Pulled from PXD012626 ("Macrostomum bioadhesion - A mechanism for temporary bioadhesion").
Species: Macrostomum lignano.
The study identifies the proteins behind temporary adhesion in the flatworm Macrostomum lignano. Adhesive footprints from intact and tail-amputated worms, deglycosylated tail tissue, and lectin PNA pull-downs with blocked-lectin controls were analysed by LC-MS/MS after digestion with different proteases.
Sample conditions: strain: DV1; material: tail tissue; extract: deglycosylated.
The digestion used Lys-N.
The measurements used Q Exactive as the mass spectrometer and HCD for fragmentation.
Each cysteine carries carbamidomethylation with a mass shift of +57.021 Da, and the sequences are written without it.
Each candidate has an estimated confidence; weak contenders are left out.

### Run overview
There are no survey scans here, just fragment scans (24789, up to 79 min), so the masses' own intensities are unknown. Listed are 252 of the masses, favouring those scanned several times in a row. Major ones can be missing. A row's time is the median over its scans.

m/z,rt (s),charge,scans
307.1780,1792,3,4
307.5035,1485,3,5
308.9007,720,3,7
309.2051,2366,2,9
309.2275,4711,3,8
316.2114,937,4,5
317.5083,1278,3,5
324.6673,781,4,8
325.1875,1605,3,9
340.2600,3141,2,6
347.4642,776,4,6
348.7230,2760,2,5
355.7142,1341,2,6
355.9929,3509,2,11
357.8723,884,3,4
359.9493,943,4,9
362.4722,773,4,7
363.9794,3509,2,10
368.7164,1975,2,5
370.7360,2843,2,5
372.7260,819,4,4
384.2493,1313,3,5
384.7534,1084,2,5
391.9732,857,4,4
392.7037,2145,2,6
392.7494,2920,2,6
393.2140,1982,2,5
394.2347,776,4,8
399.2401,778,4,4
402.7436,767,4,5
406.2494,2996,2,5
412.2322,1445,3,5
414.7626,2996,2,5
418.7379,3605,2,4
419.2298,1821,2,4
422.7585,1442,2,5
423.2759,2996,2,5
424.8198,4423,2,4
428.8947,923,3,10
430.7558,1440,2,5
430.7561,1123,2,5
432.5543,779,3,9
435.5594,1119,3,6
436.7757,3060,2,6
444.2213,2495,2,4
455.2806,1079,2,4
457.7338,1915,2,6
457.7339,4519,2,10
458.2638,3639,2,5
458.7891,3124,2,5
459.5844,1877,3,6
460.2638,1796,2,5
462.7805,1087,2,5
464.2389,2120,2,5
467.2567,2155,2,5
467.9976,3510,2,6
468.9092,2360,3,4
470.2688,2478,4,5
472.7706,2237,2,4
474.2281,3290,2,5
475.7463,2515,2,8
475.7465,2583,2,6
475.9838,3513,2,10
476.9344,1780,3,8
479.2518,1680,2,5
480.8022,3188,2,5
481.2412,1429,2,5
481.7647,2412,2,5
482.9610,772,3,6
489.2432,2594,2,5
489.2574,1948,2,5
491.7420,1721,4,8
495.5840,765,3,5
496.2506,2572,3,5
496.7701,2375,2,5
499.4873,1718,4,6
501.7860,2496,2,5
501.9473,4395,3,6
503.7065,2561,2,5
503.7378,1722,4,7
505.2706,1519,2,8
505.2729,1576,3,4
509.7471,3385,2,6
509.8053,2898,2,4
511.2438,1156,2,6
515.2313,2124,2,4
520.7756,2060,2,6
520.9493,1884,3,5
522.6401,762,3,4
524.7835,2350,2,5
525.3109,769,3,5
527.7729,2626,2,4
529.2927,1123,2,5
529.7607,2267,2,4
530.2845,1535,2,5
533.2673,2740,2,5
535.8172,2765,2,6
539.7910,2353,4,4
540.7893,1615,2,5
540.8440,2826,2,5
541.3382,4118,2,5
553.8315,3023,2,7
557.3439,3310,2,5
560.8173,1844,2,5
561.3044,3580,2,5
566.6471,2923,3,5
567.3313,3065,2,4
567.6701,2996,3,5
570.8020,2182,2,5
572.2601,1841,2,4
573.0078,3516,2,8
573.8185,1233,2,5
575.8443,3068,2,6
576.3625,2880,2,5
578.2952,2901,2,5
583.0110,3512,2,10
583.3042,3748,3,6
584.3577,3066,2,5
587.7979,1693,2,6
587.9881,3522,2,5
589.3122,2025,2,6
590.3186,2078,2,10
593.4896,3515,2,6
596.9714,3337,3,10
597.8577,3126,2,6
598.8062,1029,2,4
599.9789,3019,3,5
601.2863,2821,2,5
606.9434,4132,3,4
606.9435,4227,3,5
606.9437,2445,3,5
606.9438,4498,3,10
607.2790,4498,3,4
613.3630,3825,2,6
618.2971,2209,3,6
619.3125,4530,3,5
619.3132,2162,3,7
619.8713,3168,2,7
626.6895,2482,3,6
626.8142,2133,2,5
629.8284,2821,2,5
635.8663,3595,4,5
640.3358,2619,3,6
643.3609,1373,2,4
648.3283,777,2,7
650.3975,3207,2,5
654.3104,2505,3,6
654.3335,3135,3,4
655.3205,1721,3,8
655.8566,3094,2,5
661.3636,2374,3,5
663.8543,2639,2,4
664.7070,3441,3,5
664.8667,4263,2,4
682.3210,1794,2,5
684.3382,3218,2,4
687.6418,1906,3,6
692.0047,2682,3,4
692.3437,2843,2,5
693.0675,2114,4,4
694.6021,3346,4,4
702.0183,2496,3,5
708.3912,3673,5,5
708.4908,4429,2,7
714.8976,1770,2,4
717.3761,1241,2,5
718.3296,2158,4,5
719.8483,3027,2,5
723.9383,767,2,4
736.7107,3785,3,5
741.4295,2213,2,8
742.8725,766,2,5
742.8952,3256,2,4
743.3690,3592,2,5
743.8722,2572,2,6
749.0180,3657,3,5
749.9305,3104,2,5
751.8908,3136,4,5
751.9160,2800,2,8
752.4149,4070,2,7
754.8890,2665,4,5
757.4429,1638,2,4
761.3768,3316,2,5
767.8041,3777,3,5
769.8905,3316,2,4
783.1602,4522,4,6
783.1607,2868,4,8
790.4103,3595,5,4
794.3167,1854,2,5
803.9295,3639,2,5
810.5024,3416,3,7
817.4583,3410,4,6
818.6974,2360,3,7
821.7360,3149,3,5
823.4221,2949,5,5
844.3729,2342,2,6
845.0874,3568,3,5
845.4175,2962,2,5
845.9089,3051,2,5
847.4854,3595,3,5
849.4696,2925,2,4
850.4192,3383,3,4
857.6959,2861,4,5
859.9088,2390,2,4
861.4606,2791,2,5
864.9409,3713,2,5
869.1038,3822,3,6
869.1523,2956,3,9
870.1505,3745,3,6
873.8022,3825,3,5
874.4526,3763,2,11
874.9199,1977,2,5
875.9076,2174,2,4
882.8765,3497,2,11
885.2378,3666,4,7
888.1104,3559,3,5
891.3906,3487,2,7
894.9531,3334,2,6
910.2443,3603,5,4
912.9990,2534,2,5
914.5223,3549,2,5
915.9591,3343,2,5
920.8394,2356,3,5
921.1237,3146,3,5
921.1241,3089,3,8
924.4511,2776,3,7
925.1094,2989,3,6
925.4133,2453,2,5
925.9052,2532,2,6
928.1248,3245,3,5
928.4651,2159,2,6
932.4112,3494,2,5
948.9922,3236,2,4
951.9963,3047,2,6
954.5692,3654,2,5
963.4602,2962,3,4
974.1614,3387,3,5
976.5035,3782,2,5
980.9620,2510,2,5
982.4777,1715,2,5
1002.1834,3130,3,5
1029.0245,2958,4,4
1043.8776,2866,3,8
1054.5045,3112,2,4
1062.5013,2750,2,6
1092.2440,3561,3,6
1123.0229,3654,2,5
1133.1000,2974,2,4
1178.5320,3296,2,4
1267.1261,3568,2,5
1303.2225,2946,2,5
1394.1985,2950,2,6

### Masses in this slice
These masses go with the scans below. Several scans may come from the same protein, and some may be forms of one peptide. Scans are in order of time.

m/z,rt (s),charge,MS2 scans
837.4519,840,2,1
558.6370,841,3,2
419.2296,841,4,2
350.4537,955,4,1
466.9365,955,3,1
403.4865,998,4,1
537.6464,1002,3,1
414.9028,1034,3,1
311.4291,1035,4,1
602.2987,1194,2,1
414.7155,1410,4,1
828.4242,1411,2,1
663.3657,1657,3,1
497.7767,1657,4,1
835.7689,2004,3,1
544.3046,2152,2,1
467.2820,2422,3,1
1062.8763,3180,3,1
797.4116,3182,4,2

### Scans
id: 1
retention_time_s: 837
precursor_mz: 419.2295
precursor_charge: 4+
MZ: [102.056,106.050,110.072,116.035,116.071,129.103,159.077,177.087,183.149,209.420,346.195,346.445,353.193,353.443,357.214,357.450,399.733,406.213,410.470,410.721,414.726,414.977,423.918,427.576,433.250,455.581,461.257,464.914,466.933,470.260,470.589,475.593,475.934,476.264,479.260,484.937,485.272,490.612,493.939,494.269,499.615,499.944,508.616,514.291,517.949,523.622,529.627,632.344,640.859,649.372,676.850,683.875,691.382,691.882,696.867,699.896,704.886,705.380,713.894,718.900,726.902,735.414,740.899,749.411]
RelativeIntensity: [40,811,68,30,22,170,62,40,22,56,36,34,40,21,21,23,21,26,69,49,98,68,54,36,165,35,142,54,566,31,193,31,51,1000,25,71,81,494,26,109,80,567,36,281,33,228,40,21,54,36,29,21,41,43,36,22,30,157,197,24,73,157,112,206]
Peak assignments: 106.050 is y1 +S, 177.087 is y2 +A, 357.214 is b3 +KVE, 399.733 is b6++ +RER, 649.372 is b10++, 433.250 is b10+++, 713.894 is b11++ +E, 476.264 is b11+++, 749.411 is b12++ +A, 499.944 is b12+++, 523.622 is b13+++ +A, 159.077 is y2-H2O, 640.859 is b10-NH3++, 704.886 is b11-H2O++, 705.380 is b11-NH3++, 740.899 is b12-NH3++, 414.726 is parent-H2O++++, 414.977 is parent-NH3++++, 102.056 is immonium E
Top candidate: KVERERIRTEEAAS, very likely, 90%
From: Rootletin (BOX15_Mlig001435g3, A0A267F2Q1)

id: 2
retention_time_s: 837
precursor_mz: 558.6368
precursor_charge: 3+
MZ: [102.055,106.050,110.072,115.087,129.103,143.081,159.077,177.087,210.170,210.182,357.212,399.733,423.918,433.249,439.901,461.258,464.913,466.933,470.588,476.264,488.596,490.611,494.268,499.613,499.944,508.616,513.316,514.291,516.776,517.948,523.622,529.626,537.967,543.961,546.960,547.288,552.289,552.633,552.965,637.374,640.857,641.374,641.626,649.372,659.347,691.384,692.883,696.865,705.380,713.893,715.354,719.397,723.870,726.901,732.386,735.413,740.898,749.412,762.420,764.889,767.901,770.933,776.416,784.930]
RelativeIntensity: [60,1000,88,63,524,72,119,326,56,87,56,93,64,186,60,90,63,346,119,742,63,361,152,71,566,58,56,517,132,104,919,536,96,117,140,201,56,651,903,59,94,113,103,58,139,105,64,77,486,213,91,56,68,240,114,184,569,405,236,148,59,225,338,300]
The same neutral mass as scan 1, at another charge and at about the same time. Recurring here: scan 1's b3, b6++, b10++, b11++, b12++, y1 and y2.
Peak assignments: 106.050 is y1 +S, 177.087 is y2 +A, 516.776 is y9++, 659.347 is y11++ +RE, 439.901 is y11+++, 723.870 is y12++ +E, 357.212 is b3 +KVE, 513.316 is b4 +R, 399.733 is b6++ +ER, 649.372 is b10++, 713.893 is b11++ +E, 749.412 is b12++ +A, 784.930 is b13++ +A, 159.077 is y2-H2O, 715.354 is y12-NH3++, 764.889 is y13-NH3++, 640.857 is b10-NH3++, 705.380 is b11-NH3++, 740.898 is b12-NH3++, 776.416 is b13-NH3++, 552.633 is parent-H2O+++, 552.965 is parent-NH3+++, 115.087 is int(AA-CO), 143.081 is int(AA), 102.055 is immonium E
Top candidate: KVERERIRTEEAAS, near certain, 99%
From: Rootletin (BOX15_Mlig001435g3, A0A267F2Q1)

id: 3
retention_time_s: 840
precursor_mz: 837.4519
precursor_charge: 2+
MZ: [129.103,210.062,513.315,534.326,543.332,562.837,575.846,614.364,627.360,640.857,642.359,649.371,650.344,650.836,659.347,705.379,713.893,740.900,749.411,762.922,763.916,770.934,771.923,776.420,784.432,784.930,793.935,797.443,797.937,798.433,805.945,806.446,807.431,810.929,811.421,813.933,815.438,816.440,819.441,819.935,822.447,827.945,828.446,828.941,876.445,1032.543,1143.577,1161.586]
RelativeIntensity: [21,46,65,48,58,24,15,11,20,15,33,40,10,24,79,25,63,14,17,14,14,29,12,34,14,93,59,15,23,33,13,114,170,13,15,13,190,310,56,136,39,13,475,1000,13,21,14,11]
The same neutral mass as scan 1, at another charge and at about the same time. Shared peaks include that scan's b10++, b11++ and b12++.
Peak assignments: 876.445 is y8, 1032.543 is y9 +R, 1161.586 is y10 +E, 659.347 is y11++ +R, 513.315 is b4, 642.359 is b5 +E, 534.326 is b8++ +RIR, 649.371 is b10++ +TE, 713.893 is b11++ +E, 749.411 is b12++ +A, 784.930 is b13++ +A, 1143.577 is y10-H2O, 650.344 is y11-H2O++, 650.836 is y11-NH3++, 575.846 is b9-H2O++, 640.857 is b10-NH3++, 705.379 is b11-NH3++, 740.900 is b12-NH3++, 776.420 is b13-NH3++, 614.364 is a5, 828.446 is parent-H2O++, 828.941 is parent-NH3++
Top candidate: KVERERIRTEEAAS, near certain, 99%
From: Rootletin (BOX15_Mlig001435g3, A0A267F2Q1)

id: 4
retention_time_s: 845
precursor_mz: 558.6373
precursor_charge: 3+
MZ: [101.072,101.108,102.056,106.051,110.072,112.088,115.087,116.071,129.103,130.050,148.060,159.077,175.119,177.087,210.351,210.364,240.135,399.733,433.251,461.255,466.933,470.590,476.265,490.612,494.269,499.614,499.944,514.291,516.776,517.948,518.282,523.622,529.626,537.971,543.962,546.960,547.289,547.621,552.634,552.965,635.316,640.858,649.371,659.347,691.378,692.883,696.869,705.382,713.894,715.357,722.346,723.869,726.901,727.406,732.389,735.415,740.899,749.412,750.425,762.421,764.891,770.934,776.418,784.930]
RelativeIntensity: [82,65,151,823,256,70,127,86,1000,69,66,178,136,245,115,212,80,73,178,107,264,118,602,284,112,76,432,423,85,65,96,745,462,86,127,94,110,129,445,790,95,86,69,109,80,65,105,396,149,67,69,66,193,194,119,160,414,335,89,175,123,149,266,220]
The same neutral mass as scan 3, at another charge and at about the same time. Recurring here: that scan's b10++, b11++, b12++, b13++ and y11++.
Peak assignments: 106.051 is y1 +S, 177.087 is y2 +A, 516.776 is y9++, 659.347 is y11++ +RE, 723.869 is y12++ +E, 399.733 is b6++, 649.371 is b10++, 713.894 is b11++ +E, 749.412 is b12++ +A, 784.930 is b13++ +A, 159.077 is y2-H2O, 715.357 is y12-NH3++, 764.891 is y13-NH3++, 640.858 is b10-NH3++, 705.382 is b11-NH3++, 740.899 is b12-NH3++, 776.418 is b13-NH3++, 101.108 is a1, 552.634 is parent-H2O+++, 552.965 is parent-NH3+++, 102.056 is immonium E, 112.088 is immonium R-NH3
Top candidate: KVERERIRTEEAAS, near certain, 99%
From: Rootletin (BOX15_Mlig001435g3, A0A267F2Q1)

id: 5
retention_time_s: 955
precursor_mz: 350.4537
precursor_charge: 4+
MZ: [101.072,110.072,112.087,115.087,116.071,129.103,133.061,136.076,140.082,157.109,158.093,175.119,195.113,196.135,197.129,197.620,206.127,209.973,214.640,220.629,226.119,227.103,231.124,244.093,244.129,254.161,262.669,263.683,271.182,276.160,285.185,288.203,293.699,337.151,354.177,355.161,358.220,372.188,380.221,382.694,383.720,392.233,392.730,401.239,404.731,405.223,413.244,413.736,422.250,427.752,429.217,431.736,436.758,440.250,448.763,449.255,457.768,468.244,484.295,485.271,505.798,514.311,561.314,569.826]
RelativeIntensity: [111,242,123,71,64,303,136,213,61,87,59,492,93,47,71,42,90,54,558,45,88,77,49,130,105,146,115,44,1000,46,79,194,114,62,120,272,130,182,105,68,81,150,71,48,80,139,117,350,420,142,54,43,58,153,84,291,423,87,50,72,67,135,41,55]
Peak assignments: 175.119 is y1 +R, 293.699 is y4++ +VRR, 196.135 is y4+++, 358.220 is y5++ +E, 422.250 is y6++ +Q, 457.768 is y7++ +A, 514.311 is y8++ +L, 244.129 is b2 +KD, 372.188 is b3 +Q, 485.271 is b4 +L, 157.109 is y1-H2O, 158.093 is y1-NH3, 285.185 is y4-NH3++, 413.244 is y6-H2O++, 413.736 is y6-NH3++, 448.763 is y7-H2O++, 449.255 is y7-NH3++, 505.798 is y8-NH3++, 569.826 is y9-NH3++, 226.119 is b2-H2O, 227.103 is b2-NH3, 354.177 is b3-H2O, 355.161 is b3-NH3, 468.244 is b4-NH3, 244.093 is int(DQ), 101.072 is immonium Q, 112.087 is immonium R-NH3
Top candidate: KDQLAQEVRRR, near certain, 99%
From: Rootletin (BOX15_Mlig001435g3, A0A267F2Q1)

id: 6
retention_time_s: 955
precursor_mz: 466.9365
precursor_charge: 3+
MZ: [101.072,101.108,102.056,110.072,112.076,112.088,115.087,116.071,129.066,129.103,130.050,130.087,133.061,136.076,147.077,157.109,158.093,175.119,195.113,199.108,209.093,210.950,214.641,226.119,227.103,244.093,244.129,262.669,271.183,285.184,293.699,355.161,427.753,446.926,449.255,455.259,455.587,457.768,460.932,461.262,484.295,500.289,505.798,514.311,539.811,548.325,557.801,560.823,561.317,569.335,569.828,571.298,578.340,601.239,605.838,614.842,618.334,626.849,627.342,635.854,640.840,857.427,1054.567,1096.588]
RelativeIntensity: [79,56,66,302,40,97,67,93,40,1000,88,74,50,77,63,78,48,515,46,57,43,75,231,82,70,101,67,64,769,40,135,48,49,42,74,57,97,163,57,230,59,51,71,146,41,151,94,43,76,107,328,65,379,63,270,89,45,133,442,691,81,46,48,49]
The same neutral mass as scan 5, in a different charge state and at about the same time. The peaks in common include that scan's b2, y1, y4++, y7++ and y8++.
Peak assignments: 175.119 is y1 +R, 293.699 is y4++ +VRR, 457.768 is y7++ +AQE, 514.311 is y8++ +L, 578.340 is y9++ +Q, 635.854 is y10++ +D, 244.129 is b2 +KD, 157.109 is y1-H2O, 158.093 is y1-NH3, 285.184 is y4-NH3++, 449.255 is y7-NH3++, 505.798 is y8-NH3++, 569.335 is y9-H2O++, 569.828 is y9-NH3++, 626.849 is y10-H2O++, 627.342 is y10-NH3++, 226.119 is b2-H2O, 227.103 is b2-NH3, 355.161 is b3-NH3, 101.108 is a1, 460.932 is parent-H2O+++, 461.262 is parent-NH3+++, 244.093 is int(DQ), 101.072 is immonium Q, 102.056 is immonium E, 112.088 is immonium R-NH3
Top candidate: KDQLAQEVRRR, near certain, 99%
From: Rootletin (BOX15_Mlig001435g3, A0A267F2Q1)

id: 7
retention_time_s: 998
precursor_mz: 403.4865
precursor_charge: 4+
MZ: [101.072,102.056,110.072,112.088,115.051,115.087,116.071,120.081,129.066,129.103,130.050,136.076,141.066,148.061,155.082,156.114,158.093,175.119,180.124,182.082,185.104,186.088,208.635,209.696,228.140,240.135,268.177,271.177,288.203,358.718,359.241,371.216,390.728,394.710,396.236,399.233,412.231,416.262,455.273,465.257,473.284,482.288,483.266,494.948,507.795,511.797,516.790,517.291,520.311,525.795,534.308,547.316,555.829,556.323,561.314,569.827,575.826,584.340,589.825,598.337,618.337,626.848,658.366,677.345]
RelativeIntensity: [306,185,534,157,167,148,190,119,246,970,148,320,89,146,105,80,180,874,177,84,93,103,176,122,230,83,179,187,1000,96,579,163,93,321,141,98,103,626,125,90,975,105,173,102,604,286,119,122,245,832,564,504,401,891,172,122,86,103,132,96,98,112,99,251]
Peak assignments: 175.119 is y1 +R, 288.203 is y2 +L, 359.241 is y3 +A, 180.124 is y3++, 416.262 is y4 +G, 208.635 is y4++, 473.284 is y5 +G, 658.366 is y8 +GGA, 507.795 is y11++ +SRL, 556.323 is y12++ +P, 371.216 is y12+++, 494.948 is y16+++, 534.308 is b11++, 569.827 is b12++ +A, 598.337 is b13++ +G, 626.848 is b14++ +G, 158.093 is y1-NH3, 271.177 is y2-NH3, 547.316 is y12-H2O++, 268.177 is b2-NH3, 396.236 is b4-NH3, 482.288 is b5-H2O, 483.266 is b5-NH3, 412.231 is b8-NH3++, 525.795 is b11-NH3++, 561.314 is b12-NH3++, 589.825 is b13-NH3++, 618.337 is b14-NH3++, 101.072 is int(AG-CO), 115.051 is int(GG), 129.066 is int(AG), 186.088 is int(GGA), 112.088 is immonium R-NH3
Top candidate: KRAGSPSRLGGAGGALR, near certain, 99%
From: Rootletin (BOX15_Mlig001435g3, A0A267F2Q1)

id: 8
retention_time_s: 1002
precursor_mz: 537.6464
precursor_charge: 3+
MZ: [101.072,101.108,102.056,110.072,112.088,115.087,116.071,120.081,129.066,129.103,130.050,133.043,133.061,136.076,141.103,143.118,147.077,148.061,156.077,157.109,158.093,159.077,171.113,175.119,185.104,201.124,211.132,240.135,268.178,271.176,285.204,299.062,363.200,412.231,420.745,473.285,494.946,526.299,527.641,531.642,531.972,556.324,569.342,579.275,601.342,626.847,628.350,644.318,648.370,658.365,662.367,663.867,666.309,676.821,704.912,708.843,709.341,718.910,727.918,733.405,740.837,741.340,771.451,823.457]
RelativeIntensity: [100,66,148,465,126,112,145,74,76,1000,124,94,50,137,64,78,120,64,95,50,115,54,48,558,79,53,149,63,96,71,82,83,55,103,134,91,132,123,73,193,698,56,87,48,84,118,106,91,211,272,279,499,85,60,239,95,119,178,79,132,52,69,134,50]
Same neutral mass as scan 7, in a different charge state and at about the same time. The peaks in common include scan 7's b14++, y1, y5, y8, y12++ and y16+++.
Peak assignments: 175.119 is y1 +R, 473.285 is y5, 601.342 is y7 +GA, 658.365 is y8 +G, 771.451 is y9 +L, 556.324 is y12++ +PSR, 628.350 is y14++ +GS, 663.867 is y15++ +A, 494.946 is y16+++ +R, 285.204 is b2 +KR, 420.745 is b8++, 626.847 is b14++, 662.367 is b15++ +A, 718.910 is b16++ +L, 157.109 is y1-H2O, 158.093 is y1-NH3, 271.176 is y2-NH3, 733.405 is y16-NH3++, 268.178 is b2-NH3, 823.457 is b8-NH3, 412.231 is b8-NH3++, 101.108 is a1, 531.642 is parent-H2O+++, 531.972 is parent-NH3+++, 101.072 is int(AG-CO), 129.066 is int(AG), 143.118 is int(LG-CO), 171.113 is int(LG), 112.088 is immonium R-NH3
Top candidate: KRAGSPSRLGGAGGALR, near certain, 99%
From: Rootletin (BOX15_Mlig001435g3, A0A267F2Q1)

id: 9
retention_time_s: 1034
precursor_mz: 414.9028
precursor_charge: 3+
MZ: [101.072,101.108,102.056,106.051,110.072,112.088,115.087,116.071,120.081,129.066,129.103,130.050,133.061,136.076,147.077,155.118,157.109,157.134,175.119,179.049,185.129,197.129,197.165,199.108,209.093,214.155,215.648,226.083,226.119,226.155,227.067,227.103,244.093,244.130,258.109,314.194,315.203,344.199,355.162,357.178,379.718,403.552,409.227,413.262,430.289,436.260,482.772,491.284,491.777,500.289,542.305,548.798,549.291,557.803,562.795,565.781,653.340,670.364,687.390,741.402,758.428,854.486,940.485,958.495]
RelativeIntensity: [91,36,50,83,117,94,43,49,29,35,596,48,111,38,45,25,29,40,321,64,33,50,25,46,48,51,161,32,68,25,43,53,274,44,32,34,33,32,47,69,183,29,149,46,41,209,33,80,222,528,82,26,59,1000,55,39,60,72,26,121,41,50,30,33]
Against scan 5, this peptide measures about 156.10 Da lighter. Shared peaks include scan 5's b2 and y1. Moved by the same mass, divided by the ion's charge: that scan's y4++ to 215.648 (y3++ here), y6++ to 344.199 (y5++ here), y7++ to 379.718 (y6++ here), y8++ to 436.260 (y7++ here).
Peak assignments: 175.119 is y1 +R, 430.289 is y3 +VR, 215.648 is y3++, 687.390 is y5 +QE, 344.199 is y5++, 758.428 is y6 +A, 379.718 is y6++, 436.260 is y7++ +L, 500.289 is y8++ +Q, 557.803 is y9++ +D, 244.130 is b2 +KD, 157.109 is y1-H2O, 314.194 is y2-NH3, 413.262 is y3-NH3, 542.305 is y4-NH3, 670.364 is y5-NH3, 741.402 is y6-NH3, 854.486 is y7-NH3, 491.284 is y8-H2O++, 491.777 is y8-NH3++, 548.798 is y9-H2O++, 549.291 is y9-NH3++, 226.119 is b2-H2O, 227.103 is b2-NH3, 355.162 is b3-NH3, 101.108 is a1, 409.227 is parent-NH3+++, 157.134 is int(LA-CO), 185.129 is int(LA), 244.093 is int(DQ), 258.109 is int(QE), 357.178 is int(DQL), 101.072 is immonium Q, 102.056 is immonium E, 112.088 is immonium R-NH3
Top candidate: KDQLAQEVRR, near certain, 99%
From: Rootletin (BOX15_Mlig001435g3, A0A267F2Q1)

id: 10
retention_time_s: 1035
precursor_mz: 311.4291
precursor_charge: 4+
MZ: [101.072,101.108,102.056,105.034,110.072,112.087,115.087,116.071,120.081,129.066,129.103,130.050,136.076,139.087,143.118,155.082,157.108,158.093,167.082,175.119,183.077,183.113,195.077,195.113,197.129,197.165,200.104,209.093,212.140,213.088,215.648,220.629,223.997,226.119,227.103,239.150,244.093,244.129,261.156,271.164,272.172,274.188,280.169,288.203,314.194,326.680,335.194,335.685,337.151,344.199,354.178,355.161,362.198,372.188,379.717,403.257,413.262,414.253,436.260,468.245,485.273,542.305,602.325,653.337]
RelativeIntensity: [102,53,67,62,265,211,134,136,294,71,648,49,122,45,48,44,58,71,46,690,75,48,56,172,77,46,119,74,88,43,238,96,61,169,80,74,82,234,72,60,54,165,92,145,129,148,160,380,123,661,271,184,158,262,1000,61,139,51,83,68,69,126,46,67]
Same neutral mass as scan 9, at another charge and at about the same time. Recurring here: scan 9's b2, y1, y3++, y5++, y6++ and y7++.
Peak assignments: 175.119 is y1 +R, 215.648 is y3++ +VR, 280.169 is y4++ +E, 344.199 is y5++ +Q, 379.717 is y6++ +A, 436.260 is y7++ +L, 244.129 is b2 +KD, 372.188 is b3 +Q, 485.273 is b4 +L, 157.108 is y1-H2O, 158.093 is y1-NH3, 314.194 is y2-NH3, 413.262 is y3-NH3, 542.305 is y4-NH3, 271.164 is y4-H2O++, 335.194 is y5-H2O++, 335.685 is y5-NH3++, 226.119 is b2-H2O, 227.103 is b2-NH3, 354.178 is b3-H2O, 355.161 is b3-NH3, 468.245 is b4-NH3, 101.108 is a1, 200.104 is int(AQ), 244.093 is int(DQ), 101.072 is immonium Q, 102.056 is immonium E, 112.087 is immonium R-NH3
Top candidate: KDQLAQEVRR, near certain, 99%
From: Rootletin (BOX15_Mlig001435g3, A0A267F2Q1)

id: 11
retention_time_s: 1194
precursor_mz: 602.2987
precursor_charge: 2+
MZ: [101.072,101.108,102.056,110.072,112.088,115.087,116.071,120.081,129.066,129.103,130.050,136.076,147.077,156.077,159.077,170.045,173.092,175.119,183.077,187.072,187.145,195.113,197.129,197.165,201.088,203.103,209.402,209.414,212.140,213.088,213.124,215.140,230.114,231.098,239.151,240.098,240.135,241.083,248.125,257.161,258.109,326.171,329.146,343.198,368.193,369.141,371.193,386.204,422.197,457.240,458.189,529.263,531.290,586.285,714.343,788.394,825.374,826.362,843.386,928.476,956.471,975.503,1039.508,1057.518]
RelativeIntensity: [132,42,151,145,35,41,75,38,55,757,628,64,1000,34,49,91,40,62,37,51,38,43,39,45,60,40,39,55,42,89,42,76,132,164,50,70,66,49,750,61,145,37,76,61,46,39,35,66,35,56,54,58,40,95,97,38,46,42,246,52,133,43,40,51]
Peak assignments: 147.077 is y1 +Q, 248.125 is y2 +T, 257.161 is b2 +KQ, 386.204 is b3 +E, 457.240 is b4 +A, 586.285 is b5 +E, 714.343 is b6 +Q, 843.386 is b7 +E, 422.197 is b7++, 956.471 is b8 +L, 1057.518 is b9 +T, 529.263 is b9++, 129.066 is y1-H2O, 130.050 is y1-NH3, 230.114 is y2-H2O, 231.098 is y2-NH3, 343.198 is y3-H2O, 239.151 is b2-H2O, 240.135 is b2-NH3, 368.193 is b3-H2O, 825.374 is b7-H2O, 826.362 is b7-NH3, 1039.508 is b9-H2O, 101.108 is a1, 928.476 is a8, 173.092 is int(EA-CO), 183.077 is int(EA-H2O), 187.145 is int(LT-CO), 197.129 is int(LT-H2O), 201.088 is int(EA), 215.140 is int(LT), 240.098 is int(QE-H2O), 258.109 is int(QE), 329.146 is int(QEA), 371.193 is int(QEL), 458.189 is int(QEAE), 101.072 is immonium Q, 102.056 is immonium E
Top candidate: KQEAEQELTQ, near certain, 99%
From: Rootletin (BOX15_Mlig001435g3, A0A267F2Q1)

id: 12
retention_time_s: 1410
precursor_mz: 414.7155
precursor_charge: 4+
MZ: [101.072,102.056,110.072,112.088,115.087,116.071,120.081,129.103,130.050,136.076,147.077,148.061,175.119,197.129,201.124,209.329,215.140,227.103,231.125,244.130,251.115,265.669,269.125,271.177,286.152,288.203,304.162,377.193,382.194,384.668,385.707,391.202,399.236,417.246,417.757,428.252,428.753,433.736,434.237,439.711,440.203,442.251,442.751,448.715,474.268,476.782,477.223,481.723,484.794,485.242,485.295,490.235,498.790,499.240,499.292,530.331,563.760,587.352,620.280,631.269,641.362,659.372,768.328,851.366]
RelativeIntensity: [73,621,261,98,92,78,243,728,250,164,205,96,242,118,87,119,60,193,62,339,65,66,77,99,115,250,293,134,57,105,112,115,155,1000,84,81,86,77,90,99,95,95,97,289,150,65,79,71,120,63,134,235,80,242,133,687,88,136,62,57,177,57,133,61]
Peak assignments: 288.203 is y2 +RL, 417.246 is y3 +E, 530.331 is y4 +L, 265.669 is y4++, 659.372 is y5 +E, 391.202 is b6++, 448.715 is b7++ +D, 499.240 is b8++ +T, 563.760 is b9++ +E, 271.177 is y2-NH3, 399.236 is y3-H2O, 641.362 is y5-H2O, 382.194 is b6-H2O++, 439.711 is b7-H2O++, 440.203 is b7-NH3++, 490.235 is b8-H2O++, 102.056 is immonium E, 110.072 is immonium H, 112.088 is immonium R-NH3
Top candidate: KHREETDTELERL, near certain, 99%
From: Rootletin (BOX15_Mlig001435g3, A0A267F2Q1)

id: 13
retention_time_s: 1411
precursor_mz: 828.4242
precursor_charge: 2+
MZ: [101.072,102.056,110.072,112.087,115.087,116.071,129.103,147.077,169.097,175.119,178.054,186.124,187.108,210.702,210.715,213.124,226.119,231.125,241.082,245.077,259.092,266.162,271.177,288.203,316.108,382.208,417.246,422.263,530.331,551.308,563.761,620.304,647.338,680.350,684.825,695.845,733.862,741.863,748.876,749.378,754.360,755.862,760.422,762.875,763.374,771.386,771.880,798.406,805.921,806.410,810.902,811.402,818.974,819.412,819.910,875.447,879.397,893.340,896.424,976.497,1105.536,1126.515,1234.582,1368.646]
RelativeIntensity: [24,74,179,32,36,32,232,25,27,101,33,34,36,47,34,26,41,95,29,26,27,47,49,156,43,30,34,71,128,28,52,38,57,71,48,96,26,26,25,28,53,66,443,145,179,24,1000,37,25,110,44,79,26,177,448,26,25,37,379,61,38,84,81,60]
Same neutral mass as scan 12, at another charge and at about the same time. Shared peaks include scan 12's b9++, y2, y3 and y4.
Peak assignments: 288.203 is y2 +RL, 417.246 is y3 +E, 530.331 is y4 +L, 760.422 is y6 +TE, 875.447 is y7 +D, 976.497 is y8 +T, 1105.536 is y9 +E, 1234.582 is y10 +E, 695.845 is y11++ +R, 266.162 is b2 +KH, 422.263 is b3 +R, 551.308 is b4 +E, 680.350 is b5 +E, 896.424 is b7 +TD, 1126.515 is b9 +TE, 563.761 is b9++, 620.304 is b10++ +L, 1368.646 is b11 +E, 684.825 is b11++, 762.875 is b12++ +R, 271.177 is y2-NH3, 755.862 is y12-NH3++, 879.397 is b7-NH3, 754.360 is b12-NH3++, 819.412 is parent-H2O++, 819.910 is parent-NH3++, 241.082 is int(EE-H2O), 259.092 is int(EE), 102.056 is immonium E, 110.072 is immonium H, 112.087 is immonium R-NH3, 763.374 is b12++ 13C
Top candidate: KHREETDTELERL, near certain, 99%
From: Rootletin (BOX15_Mlig001435g3, A0A267F2Q1)

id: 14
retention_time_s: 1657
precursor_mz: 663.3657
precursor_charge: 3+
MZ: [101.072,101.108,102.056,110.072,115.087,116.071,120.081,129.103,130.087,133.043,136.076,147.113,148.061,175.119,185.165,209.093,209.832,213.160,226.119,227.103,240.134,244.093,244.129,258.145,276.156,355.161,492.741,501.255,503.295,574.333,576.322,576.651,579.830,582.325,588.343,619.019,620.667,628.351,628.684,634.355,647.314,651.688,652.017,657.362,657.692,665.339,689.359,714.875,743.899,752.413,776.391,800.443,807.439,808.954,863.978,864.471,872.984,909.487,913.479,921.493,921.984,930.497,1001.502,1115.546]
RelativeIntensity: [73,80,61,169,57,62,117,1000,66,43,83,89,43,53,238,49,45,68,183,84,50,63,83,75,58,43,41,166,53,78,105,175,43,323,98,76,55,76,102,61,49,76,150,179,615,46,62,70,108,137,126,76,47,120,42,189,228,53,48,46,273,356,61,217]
Compared with scan 6, this peptide measures about 589.29 Da heavier. The peaks in common include scan 6's b2. Shifted by that mass, divided by the ion's charge: that scan's y4++ to 588.343 (y9++ here), y7++ to 752.413 (y12++ here), y8++ to 808.954 (y13++ here), y9++ to 872.984 (y14++ here), y10++ to 930.497 (y15++ here).
Peak assignments: 588.343 is y9++, 752.413 is y12++ +AQE, 808.954 is y13++ +L, 872.984 is y14++ +Q, 582.325 is y14+++, 930.497 is y15++ +D, 620.667 is y15+++, 244.129 is b2 +KD, 579.830 is y9-NH3++, 743.899 is y12-NH3++, 800.443 is y13-NH3++, 863.978 is y14-H2O++, 864.471 is y14-NH3++, 921.493 is y15-H2O++, 921.984 is y15-NH3++, 226.119 is b2-H2O, 227.103 is b2-NH3, 355.161 is b3-NH3, 101.108 is a1, 657.362 is parent-H2O+++, 657.692 is parent-NH3+++, 101.072 is immonium Q, 102.056 is immonium E, 120.081 is immonium F
Top candidate: KDQLAQEVRRRNQFLS, very likely, 90%
From: Rootletin (BOX15_Mlig001435g3, A0A267F2Q1)

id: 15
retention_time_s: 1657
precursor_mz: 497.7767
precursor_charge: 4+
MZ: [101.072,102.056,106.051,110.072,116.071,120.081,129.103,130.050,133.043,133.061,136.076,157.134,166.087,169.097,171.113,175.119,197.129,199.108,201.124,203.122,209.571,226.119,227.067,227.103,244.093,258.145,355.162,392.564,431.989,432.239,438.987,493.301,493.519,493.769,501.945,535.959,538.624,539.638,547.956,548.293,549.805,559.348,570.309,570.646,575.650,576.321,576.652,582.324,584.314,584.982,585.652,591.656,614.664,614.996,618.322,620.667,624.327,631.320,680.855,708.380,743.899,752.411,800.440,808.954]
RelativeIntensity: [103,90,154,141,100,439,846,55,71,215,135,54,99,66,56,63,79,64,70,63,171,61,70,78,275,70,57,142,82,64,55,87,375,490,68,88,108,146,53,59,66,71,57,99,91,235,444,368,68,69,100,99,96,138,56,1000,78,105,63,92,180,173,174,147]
The same neutral mass as scan 14, in a different charge state and at about the same time. Shared peaks include that scan's y12++, y13++, y14+++ and y15+++.
Peak assignments: 106.051 is y1 +S, 392.564 is y9+++, 752.411 is y12++ +AQE, 501.945 is y12+++, 808.954 is y13++ +L, 539.638 is y13+++, 582.324 is y14+++ +Q, 620.667 is y15+++ +D, 201.124 is y2-H2O, 708.380 is y11-NH3++, 743.899 is y12-NH3++, 800.440 is y13-NH3++, 226.119 is b2-H2O, 227.103 is b2-NH3, 355.162 is b3-NH3, 493.519 is parent-NH3++++, 101.072 is immonium Q, 102.056 is immonium E, 120.081 is immonium F, 493.769 is parent-NH3++++ 13C
Top candidate: KDQLAQEVRRRNQFLS, very likely, 90%
From: Rootletin (BOX15_Mlig001435g3, A0A267F2Q1)

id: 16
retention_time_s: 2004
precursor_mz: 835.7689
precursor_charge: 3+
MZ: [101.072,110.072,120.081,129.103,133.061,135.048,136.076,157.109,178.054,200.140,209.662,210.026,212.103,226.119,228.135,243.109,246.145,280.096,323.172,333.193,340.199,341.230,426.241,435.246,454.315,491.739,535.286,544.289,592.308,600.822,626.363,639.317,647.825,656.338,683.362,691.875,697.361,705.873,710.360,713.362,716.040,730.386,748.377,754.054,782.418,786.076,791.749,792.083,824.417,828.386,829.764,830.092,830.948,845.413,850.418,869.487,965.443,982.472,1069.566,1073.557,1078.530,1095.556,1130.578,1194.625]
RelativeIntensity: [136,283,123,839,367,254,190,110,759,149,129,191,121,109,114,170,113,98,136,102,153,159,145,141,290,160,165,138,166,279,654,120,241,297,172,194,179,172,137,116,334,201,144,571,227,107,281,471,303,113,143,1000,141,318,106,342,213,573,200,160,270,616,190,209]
Peak assignments: 133.061 is y1 +N, 246.145 is y2 +L, 730.386 is y6, 845.413 is y7 +D, 982.472 is y8 +H, 491.739 is y8++, 1095.556 is y9 +L, 1194.625 is y10 +V, 341.230 is b3 +RLA, 454.315 is b4 +L, 626.363 is b6 +GD, 869.487 is b8 +KD, 435.246 is b8++, 1069.566 is b10 +AE, 535.286 is b10++, 592.308 is b11++ +N, 656.338 is b12++ +Q, 705.873 is b13++ +V, 830.948 is b15++ +LH, 1073.557 is b19++, 1130.578 is b20++ +N, 228.135 is y2-H2O, 713.362 is y6-NH3, 828.386 is y7-NH3, 965.443 is y8-NH3, 1078.530 is y9-NH3, 710.360 is y12-NH3++, 426.241 is b8-H2O++, 647.825 is b12-NH3++, 697.361 is b13-NH3++, 829.764 is parent-H2O+++, 830.092 is parent-NH3+++, 243.109 is int(NQ), 101.072 is immonium Q, 110.072 is immonium H
Top candidate: RLALGDKDAENQVLHDRVDNLN, near certain, 99%
From: Rootletin (BOX15_Mlig001435g3, A0A267F2Q1)

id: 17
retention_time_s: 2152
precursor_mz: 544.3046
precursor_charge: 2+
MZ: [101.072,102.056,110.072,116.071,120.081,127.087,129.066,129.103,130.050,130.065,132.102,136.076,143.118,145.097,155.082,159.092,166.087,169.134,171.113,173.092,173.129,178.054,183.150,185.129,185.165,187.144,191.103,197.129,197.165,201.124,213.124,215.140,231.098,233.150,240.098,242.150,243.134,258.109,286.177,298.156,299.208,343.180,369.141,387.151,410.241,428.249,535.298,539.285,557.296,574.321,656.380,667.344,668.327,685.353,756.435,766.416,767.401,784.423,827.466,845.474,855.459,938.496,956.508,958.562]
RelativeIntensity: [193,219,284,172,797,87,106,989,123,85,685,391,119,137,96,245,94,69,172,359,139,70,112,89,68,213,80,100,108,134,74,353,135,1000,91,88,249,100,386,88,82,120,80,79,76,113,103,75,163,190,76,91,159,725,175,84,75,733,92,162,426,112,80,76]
Peak assignments: 132.102 is y1 +L, 233.150 is y2 +T, 299.208 is b3 +KGL, 428.249 is b4 +E, 557.296 is b5 +E, 685.353 is b6 +Q, 343.180 is b6++, 784.423 is b7 +V, 855.459 is b8 +A, 956.508 is b9 +T, 215.140 is y2-H2O, 286.177 is y3-H2O, 410.241 is b4-H2O, 539.285 is b5-H2O, 667.344 is b6-H2O, 668.327 is b6-NH3, 766.416 is b7-H2O, 767.401 is b7-NH3, 938.496 is b9-H2O, 827.466 is a8, 535.298 is parent-H2O++, 143.118 is int(GL-CO), 145.097 is int(AT-CO), 155.082 is int(AT-H2O), 171.113 is int(GL), 173.092 is int(AT), 240.098 is int(EQ-H2O), 243.134 is int(LE), 258.109 is int(EQ), 369.141 is int(EEQ-H2O), 387.151 is int(EEQ), 101.072 is immonium Q, 102.056 is immonium E
Top candidate: KGLEEQVATL, near certain, 99%
From: Rootletin (BOX15_Mlig001435g3, A0A267F2Q1)

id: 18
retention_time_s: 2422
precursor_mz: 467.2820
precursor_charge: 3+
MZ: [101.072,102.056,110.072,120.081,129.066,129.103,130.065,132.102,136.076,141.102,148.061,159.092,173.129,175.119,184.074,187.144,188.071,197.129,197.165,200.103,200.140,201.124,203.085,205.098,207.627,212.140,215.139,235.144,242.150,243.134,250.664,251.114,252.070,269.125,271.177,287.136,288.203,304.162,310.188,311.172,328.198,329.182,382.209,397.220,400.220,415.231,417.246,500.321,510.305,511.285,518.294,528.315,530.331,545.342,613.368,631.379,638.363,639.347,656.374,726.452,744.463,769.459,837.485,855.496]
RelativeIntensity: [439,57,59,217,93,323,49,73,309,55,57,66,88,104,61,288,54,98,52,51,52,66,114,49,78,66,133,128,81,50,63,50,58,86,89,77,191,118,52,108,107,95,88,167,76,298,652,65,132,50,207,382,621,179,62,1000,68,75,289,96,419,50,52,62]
Peak assignments: 132.102 is y1 +L, 288.203 is y2 +R, 417.246 is y3 +E, 530.331 is y4 +I, 631.379 is y5 +T, 744.463 is y6 +L, 200.140 is b2 +KA, 328.198 is b3 +Q, 415.231 is b4 +S, 528.315 is b5 +L, 656.374 is b6 +Q, 769.459 is b7 +L, 271.177 is y2-NH3, 400.220 is y3-NH3, 613.368 is y5-H2O, 726.452 is y6-H2O, 855.496 is y7-NH3, 310.188 is b3-H2O, 311.172 is b3-NH3, 397.220 is b4-H2O, 510.305 is b5-H2O, 511.285 is b5-NH3, 638.363 is b6-H2O, 639.347 is b6-NH3, 500.321 is a5, 173.129 is int(SL-CO), 187.144 is int(LT-CO), 197.129 is int(LT-H2O), 200.103 is int(AQ), 201.124 is int(SL), 215.139 is int(LT), 242.150 is int(LQ), 243.134 is int(IE), 269.125 is int(AQS-H2O), 287.136 is int(AQS), 329.182 is int(QSL), 101.072 is immonium Q, 102.056 is immonium E
Top candidate: KAQSLQLTIERL, near certain, 99%
From: Rootletin (BOX15_Mlig001435g3, A0A267F2Q1)

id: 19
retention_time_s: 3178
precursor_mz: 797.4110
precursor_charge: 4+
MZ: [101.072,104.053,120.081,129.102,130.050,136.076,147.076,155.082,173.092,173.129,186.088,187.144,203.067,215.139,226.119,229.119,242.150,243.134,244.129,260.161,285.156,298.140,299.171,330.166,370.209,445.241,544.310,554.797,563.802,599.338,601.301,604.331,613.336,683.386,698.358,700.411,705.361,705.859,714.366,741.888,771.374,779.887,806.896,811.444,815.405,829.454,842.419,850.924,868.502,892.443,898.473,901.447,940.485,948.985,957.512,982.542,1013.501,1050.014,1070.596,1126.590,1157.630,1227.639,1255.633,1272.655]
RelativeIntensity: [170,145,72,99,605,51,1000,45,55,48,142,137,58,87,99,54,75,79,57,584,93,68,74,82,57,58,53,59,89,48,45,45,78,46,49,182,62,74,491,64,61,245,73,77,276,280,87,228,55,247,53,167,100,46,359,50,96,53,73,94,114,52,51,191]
Peak assignments: 147.076 is y1 +Q, 260.161 is y2 +L, 445.241 is y4 +GQ, 544.310 is y5 +V, 700.411 is y6 +R, 829.454 is y7 +E, 957.512 is y8 +Q, 1070.596 is y9 +L, 1157.630 is y10 +S, 1272.655 is y11 +D, 244.129 is b2 +KD, 868.502 is b7, 982.542 is b8 +N, 1126.590 is b10 +GS, 563.802 is b10++, 613.336 is b11++ +V, 714.366 is b13++ +SD, 779.887 is b14++ +M, 815.405 is b15++ +A, 850.924 is b16++ +A, 901.447 is b17++ +T, 601.301 is b17+++, 130.050 is y1-NH3, 242.150 is y2-H2O, 243.134 is y2-NH3, 370.209 is y3-H2O, 683.386 is y6-NH3, 811.444 is y7-H2O, 940.485 is y8-NH3, 1255.633 is y11-NH3, 226.119 is b2-H2O, 554.797 is b10-H2O++, 604.331 is b11-H2O++, 705.361 is b13-H2O++, 705.859 is b13-NH3++, 771.374 is b14-NH3++, 806.896 is b15-NH3++, 892.443 is b17-H2O++, 948.985 is b18-H2O++, 1050.014 is b20-H2O++, 155.082 is int(AT-H2O), 173.092 is int(AT), 186.088 is int(GQ), 187.144 is int(TI-CO), 203.067 is int(SD), 215.139 is int(TI), 229.119 is int(ID), 285.156 is int(LNG), 299.171 is int(GQL), 330.166 is int(TID), 101.072 is immonium Q, 104.053 is immonium M
Top candidate: KDRVQQLNGSVSDMAATIDSLQERVGQLQ, near certain, 99%
From: Rootletin (BOX15_Mlig001435g3, A0A267F2Q1)

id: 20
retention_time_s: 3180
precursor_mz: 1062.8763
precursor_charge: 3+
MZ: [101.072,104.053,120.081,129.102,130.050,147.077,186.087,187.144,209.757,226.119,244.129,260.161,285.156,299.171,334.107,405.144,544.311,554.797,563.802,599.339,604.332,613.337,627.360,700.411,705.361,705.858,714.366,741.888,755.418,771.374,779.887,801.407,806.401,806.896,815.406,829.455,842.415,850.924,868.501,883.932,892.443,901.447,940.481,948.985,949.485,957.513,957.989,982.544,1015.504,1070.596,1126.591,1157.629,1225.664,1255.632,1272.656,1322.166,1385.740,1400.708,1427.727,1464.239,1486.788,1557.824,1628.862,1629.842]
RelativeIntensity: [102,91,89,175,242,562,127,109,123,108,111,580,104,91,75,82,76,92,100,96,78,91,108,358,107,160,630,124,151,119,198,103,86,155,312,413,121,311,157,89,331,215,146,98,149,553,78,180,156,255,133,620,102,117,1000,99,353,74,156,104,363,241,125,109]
Same neutral mass as scan 19, in a different charge state and at about the same time. The peaks in common include scan 19's y2, y5, y6, y7, y8, y9, y10 and y11.
Peak assignments: 147.077 is y1 +Q, 260.161 is y2 +L, 544.311 is y5 +VGQ, 700.411 is y6 +R, 829.455 is y7 +E, 957.513 is y8 +Q, 1070.596 is y9 +L, 1157.629 is y10 +S, 1272.656 is y11 +D, 1385.740 is y12 +I, 1486.788 is y13 +T, 1557.824 is y14 +A, 1628.862 is y15 +A, 244.129 is b2 +KD, 627.360 is b5 +RVQ, 755.418 is b6 +Q, 868.501 is b7 +L, 982.544 is b8 +N, 1126.591 is b10 +GS, 563.802 is b10++, 1225.664 is b11 +V, 613.337 is b11++, 1427.727 is b13 +SD, 714.366 is b13++, 779.887 is b14++ +M, 815.406 is b15++ +A, 850.924 is b16++ +A, 901.447 is b17++ +T, 957.989 is b18++ +I, 1015.504 is b19++ +D, 1322.166 is b24++, 1464.239 is b27++ +VGQ, 130.050 is y1-NH3, 940.481 is y8-NH3, 1255.632 is y11-NH3, 226.119 is b2-H2O, 554.797 is b10-H2O++, 604.332 is b11-H2O++, 705.361 is b13-H2O++, 705.858 is b13-NH3++, 771.374 is b14-NH3++, 806.401 is b15-H2O++, 806.896 is b15-NH3++, 842.415 is b16-NH3++, 892.443 is b17-H2O++, 948.985 is b18-H2O++, 949.485 is b18-NH3++, 186.087 is int(GQ), 285.156 is int(LNG), 299.171 is int(GQL), 334.107 is int(SDM), 405.144 is int(SDMA), 101.072 is immonium Q, 104.053 is immonium M
Top candidate: KDRVQQLNGSVSDMAATIDSLQERVGQLQ, near certain, 99%
From: Rootletin (BOX15_Mlig001435g3, A0A267F2Q1)

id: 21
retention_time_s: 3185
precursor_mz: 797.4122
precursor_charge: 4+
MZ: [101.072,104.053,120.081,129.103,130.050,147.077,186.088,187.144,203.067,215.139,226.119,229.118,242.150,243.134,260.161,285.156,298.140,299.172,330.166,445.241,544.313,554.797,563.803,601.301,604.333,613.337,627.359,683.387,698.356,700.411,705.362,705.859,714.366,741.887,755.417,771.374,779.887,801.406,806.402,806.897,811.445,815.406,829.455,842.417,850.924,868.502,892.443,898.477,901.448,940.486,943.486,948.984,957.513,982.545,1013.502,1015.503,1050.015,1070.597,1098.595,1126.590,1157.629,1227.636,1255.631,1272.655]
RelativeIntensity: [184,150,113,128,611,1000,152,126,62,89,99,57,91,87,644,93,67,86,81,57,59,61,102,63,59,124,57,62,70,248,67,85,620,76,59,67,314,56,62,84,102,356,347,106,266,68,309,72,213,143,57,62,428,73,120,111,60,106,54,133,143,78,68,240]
The same precursor as scan 19 and at about the same time. Recurring here: scan 19's y4, y5, y6, y7, y8, y9, y10 and y11.
Peak assignments: 147.077 is y1 +Q, 260.161 is y2 +L, 445.241 is y4 +GQ, 544.313 is y5 +V, 700.411 is y6 +R, 829.455 is y7 +E, 957.513 is y8 +Q, 1070.597 is y9 +L, 1157.629 is y10 +S, 1272.655 is y11 +D, 627.359 is b5, 755.417 is b6 +Q, 868.502 is b7 +L, 982.545 is b8 +N, 1126.590 is b10 +GS, 563.803 is b10++, 613.337 is b11++ +V, 714.366 is b13++ +SD, 779.887 is b14++ +M, 815.406 is b15++ +A, 850.924 is b16++ +A, 901.448 is b17++ +T, 601.301 is b17+++, 1015.503 is b19++ +ID, 130.050 is y1-NH3, 242.150 is y2-H2O, 243.134 is y2-NH3, 683.387 is y6-NH3, 811.445 is y7-H2O, 940.486 is y8-NH3, 1255.631 is y11-NH3, 226.119 is b2-H2O, 554.797 is b10-H2O++, 604.333 is b11-H2O++, 705.362 is b13-H2O++, 705.859 is b13-NH3++, 771.374 is b14-NH3++, 806.402 is b15-H2O++, 806.897 is b15-NH3++, 842.417 is b16-NH3++, 892.443 is b17-H2O++, 948.984 is b18-H2O++, 1050.015 is b20-H2O++, 186.088 is int(GQ), 187.144 is int(TI-CO), 203.067 is int(SD), 215.139 is int(TI), 229.118 is int(ID), 285.156 is int(LNG), 299.172 is int(GQL), 330.166 is int(TID), 101.072 is immonium Q, 104.053 is immonium M
Top candidate: KDRVQQLNGSVSDMAATIDSLQERVGQLQ, near certain, 99%
From: Rootletin (BOX15_Mlig001435g3, A0A267F2Q1)

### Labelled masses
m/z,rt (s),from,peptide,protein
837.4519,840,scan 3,KVERERIRTEEAAS,Rootletin (A0A267F2Q1)
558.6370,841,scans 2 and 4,KVERERIRTEEAAS,Rootletin (A0A267F2Q1)
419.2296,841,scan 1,KVERERIRTEEAAS,Rootletin (A0A267F2Q1)
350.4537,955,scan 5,KDQLAQEVRRR,Rootletin (A0A267F2Q1)
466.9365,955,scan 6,KDQLAQEVRRR,Rootletin (A0A267F2Q1)
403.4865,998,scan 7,KRAGSPSRLGGAGGALR,Rootletin (A0A267F2Q1)
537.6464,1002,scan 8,KRAGSPSRLGGAGGALR,Rootletin (A0A267F2Q1)
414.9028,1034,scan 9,KDQLAQEVRR,Rootletin (A0A267F2Q1)
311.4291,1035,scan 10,KDQLAQEVRR,Rootletin (A0A267F2Q1)
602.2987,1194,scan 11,KQEAEQELTQ,Rootletin (A0A267F2Q1)
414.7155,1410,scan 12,KHREETDTELERL,Rootletin (A0A267F2Q1)
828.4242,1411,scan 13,KHREETDTELERL,Rootletin (A0A267F2Q1)
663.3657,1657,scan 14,KDQLAQEVRRRNQFLS,Rootletin (A0A267F2Q1)
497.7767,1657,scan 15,KDQLAQEVRRRNQFLS,Rootletin (A0A267F2Q1)
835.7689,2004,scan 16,RLALGDKDAENQVLHDRVDNLN,Rootletin (A0A267F2Q1)
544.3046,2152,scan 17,KGLEEQVATL,Rootletin (A0A267F2Q1)
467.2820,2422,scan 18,KAQSLQLTIERL,Rootletin (A0A267F2Q1)
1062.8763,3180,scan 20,KDRVQQLNGSVSDMAATIDSLQERVGQLQ,Rootletin (A0A267F2Q1)
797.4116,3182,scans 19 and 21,KDRVQQLNGSVSDMAATIDSLQERVGQLQ,Rootletin (A0A267F2Q1)

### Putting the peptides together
- Scans 1, 2, 3, 4, 5, 6, 7, 8, 9, 10, 11, 12, 13, 14, 15, 16, 17, 18, 19, 20 and 21: 11 peptides of Rootletin (BOX15_Mlig001435g3, A0A267F2Q1). These scans cover residues 1594-1615, 1624-1635, 1650-1678, 1747-1756, 1809-1822, 1873-1885, 1908-1933 and 1991-2007 of its 2032 residues.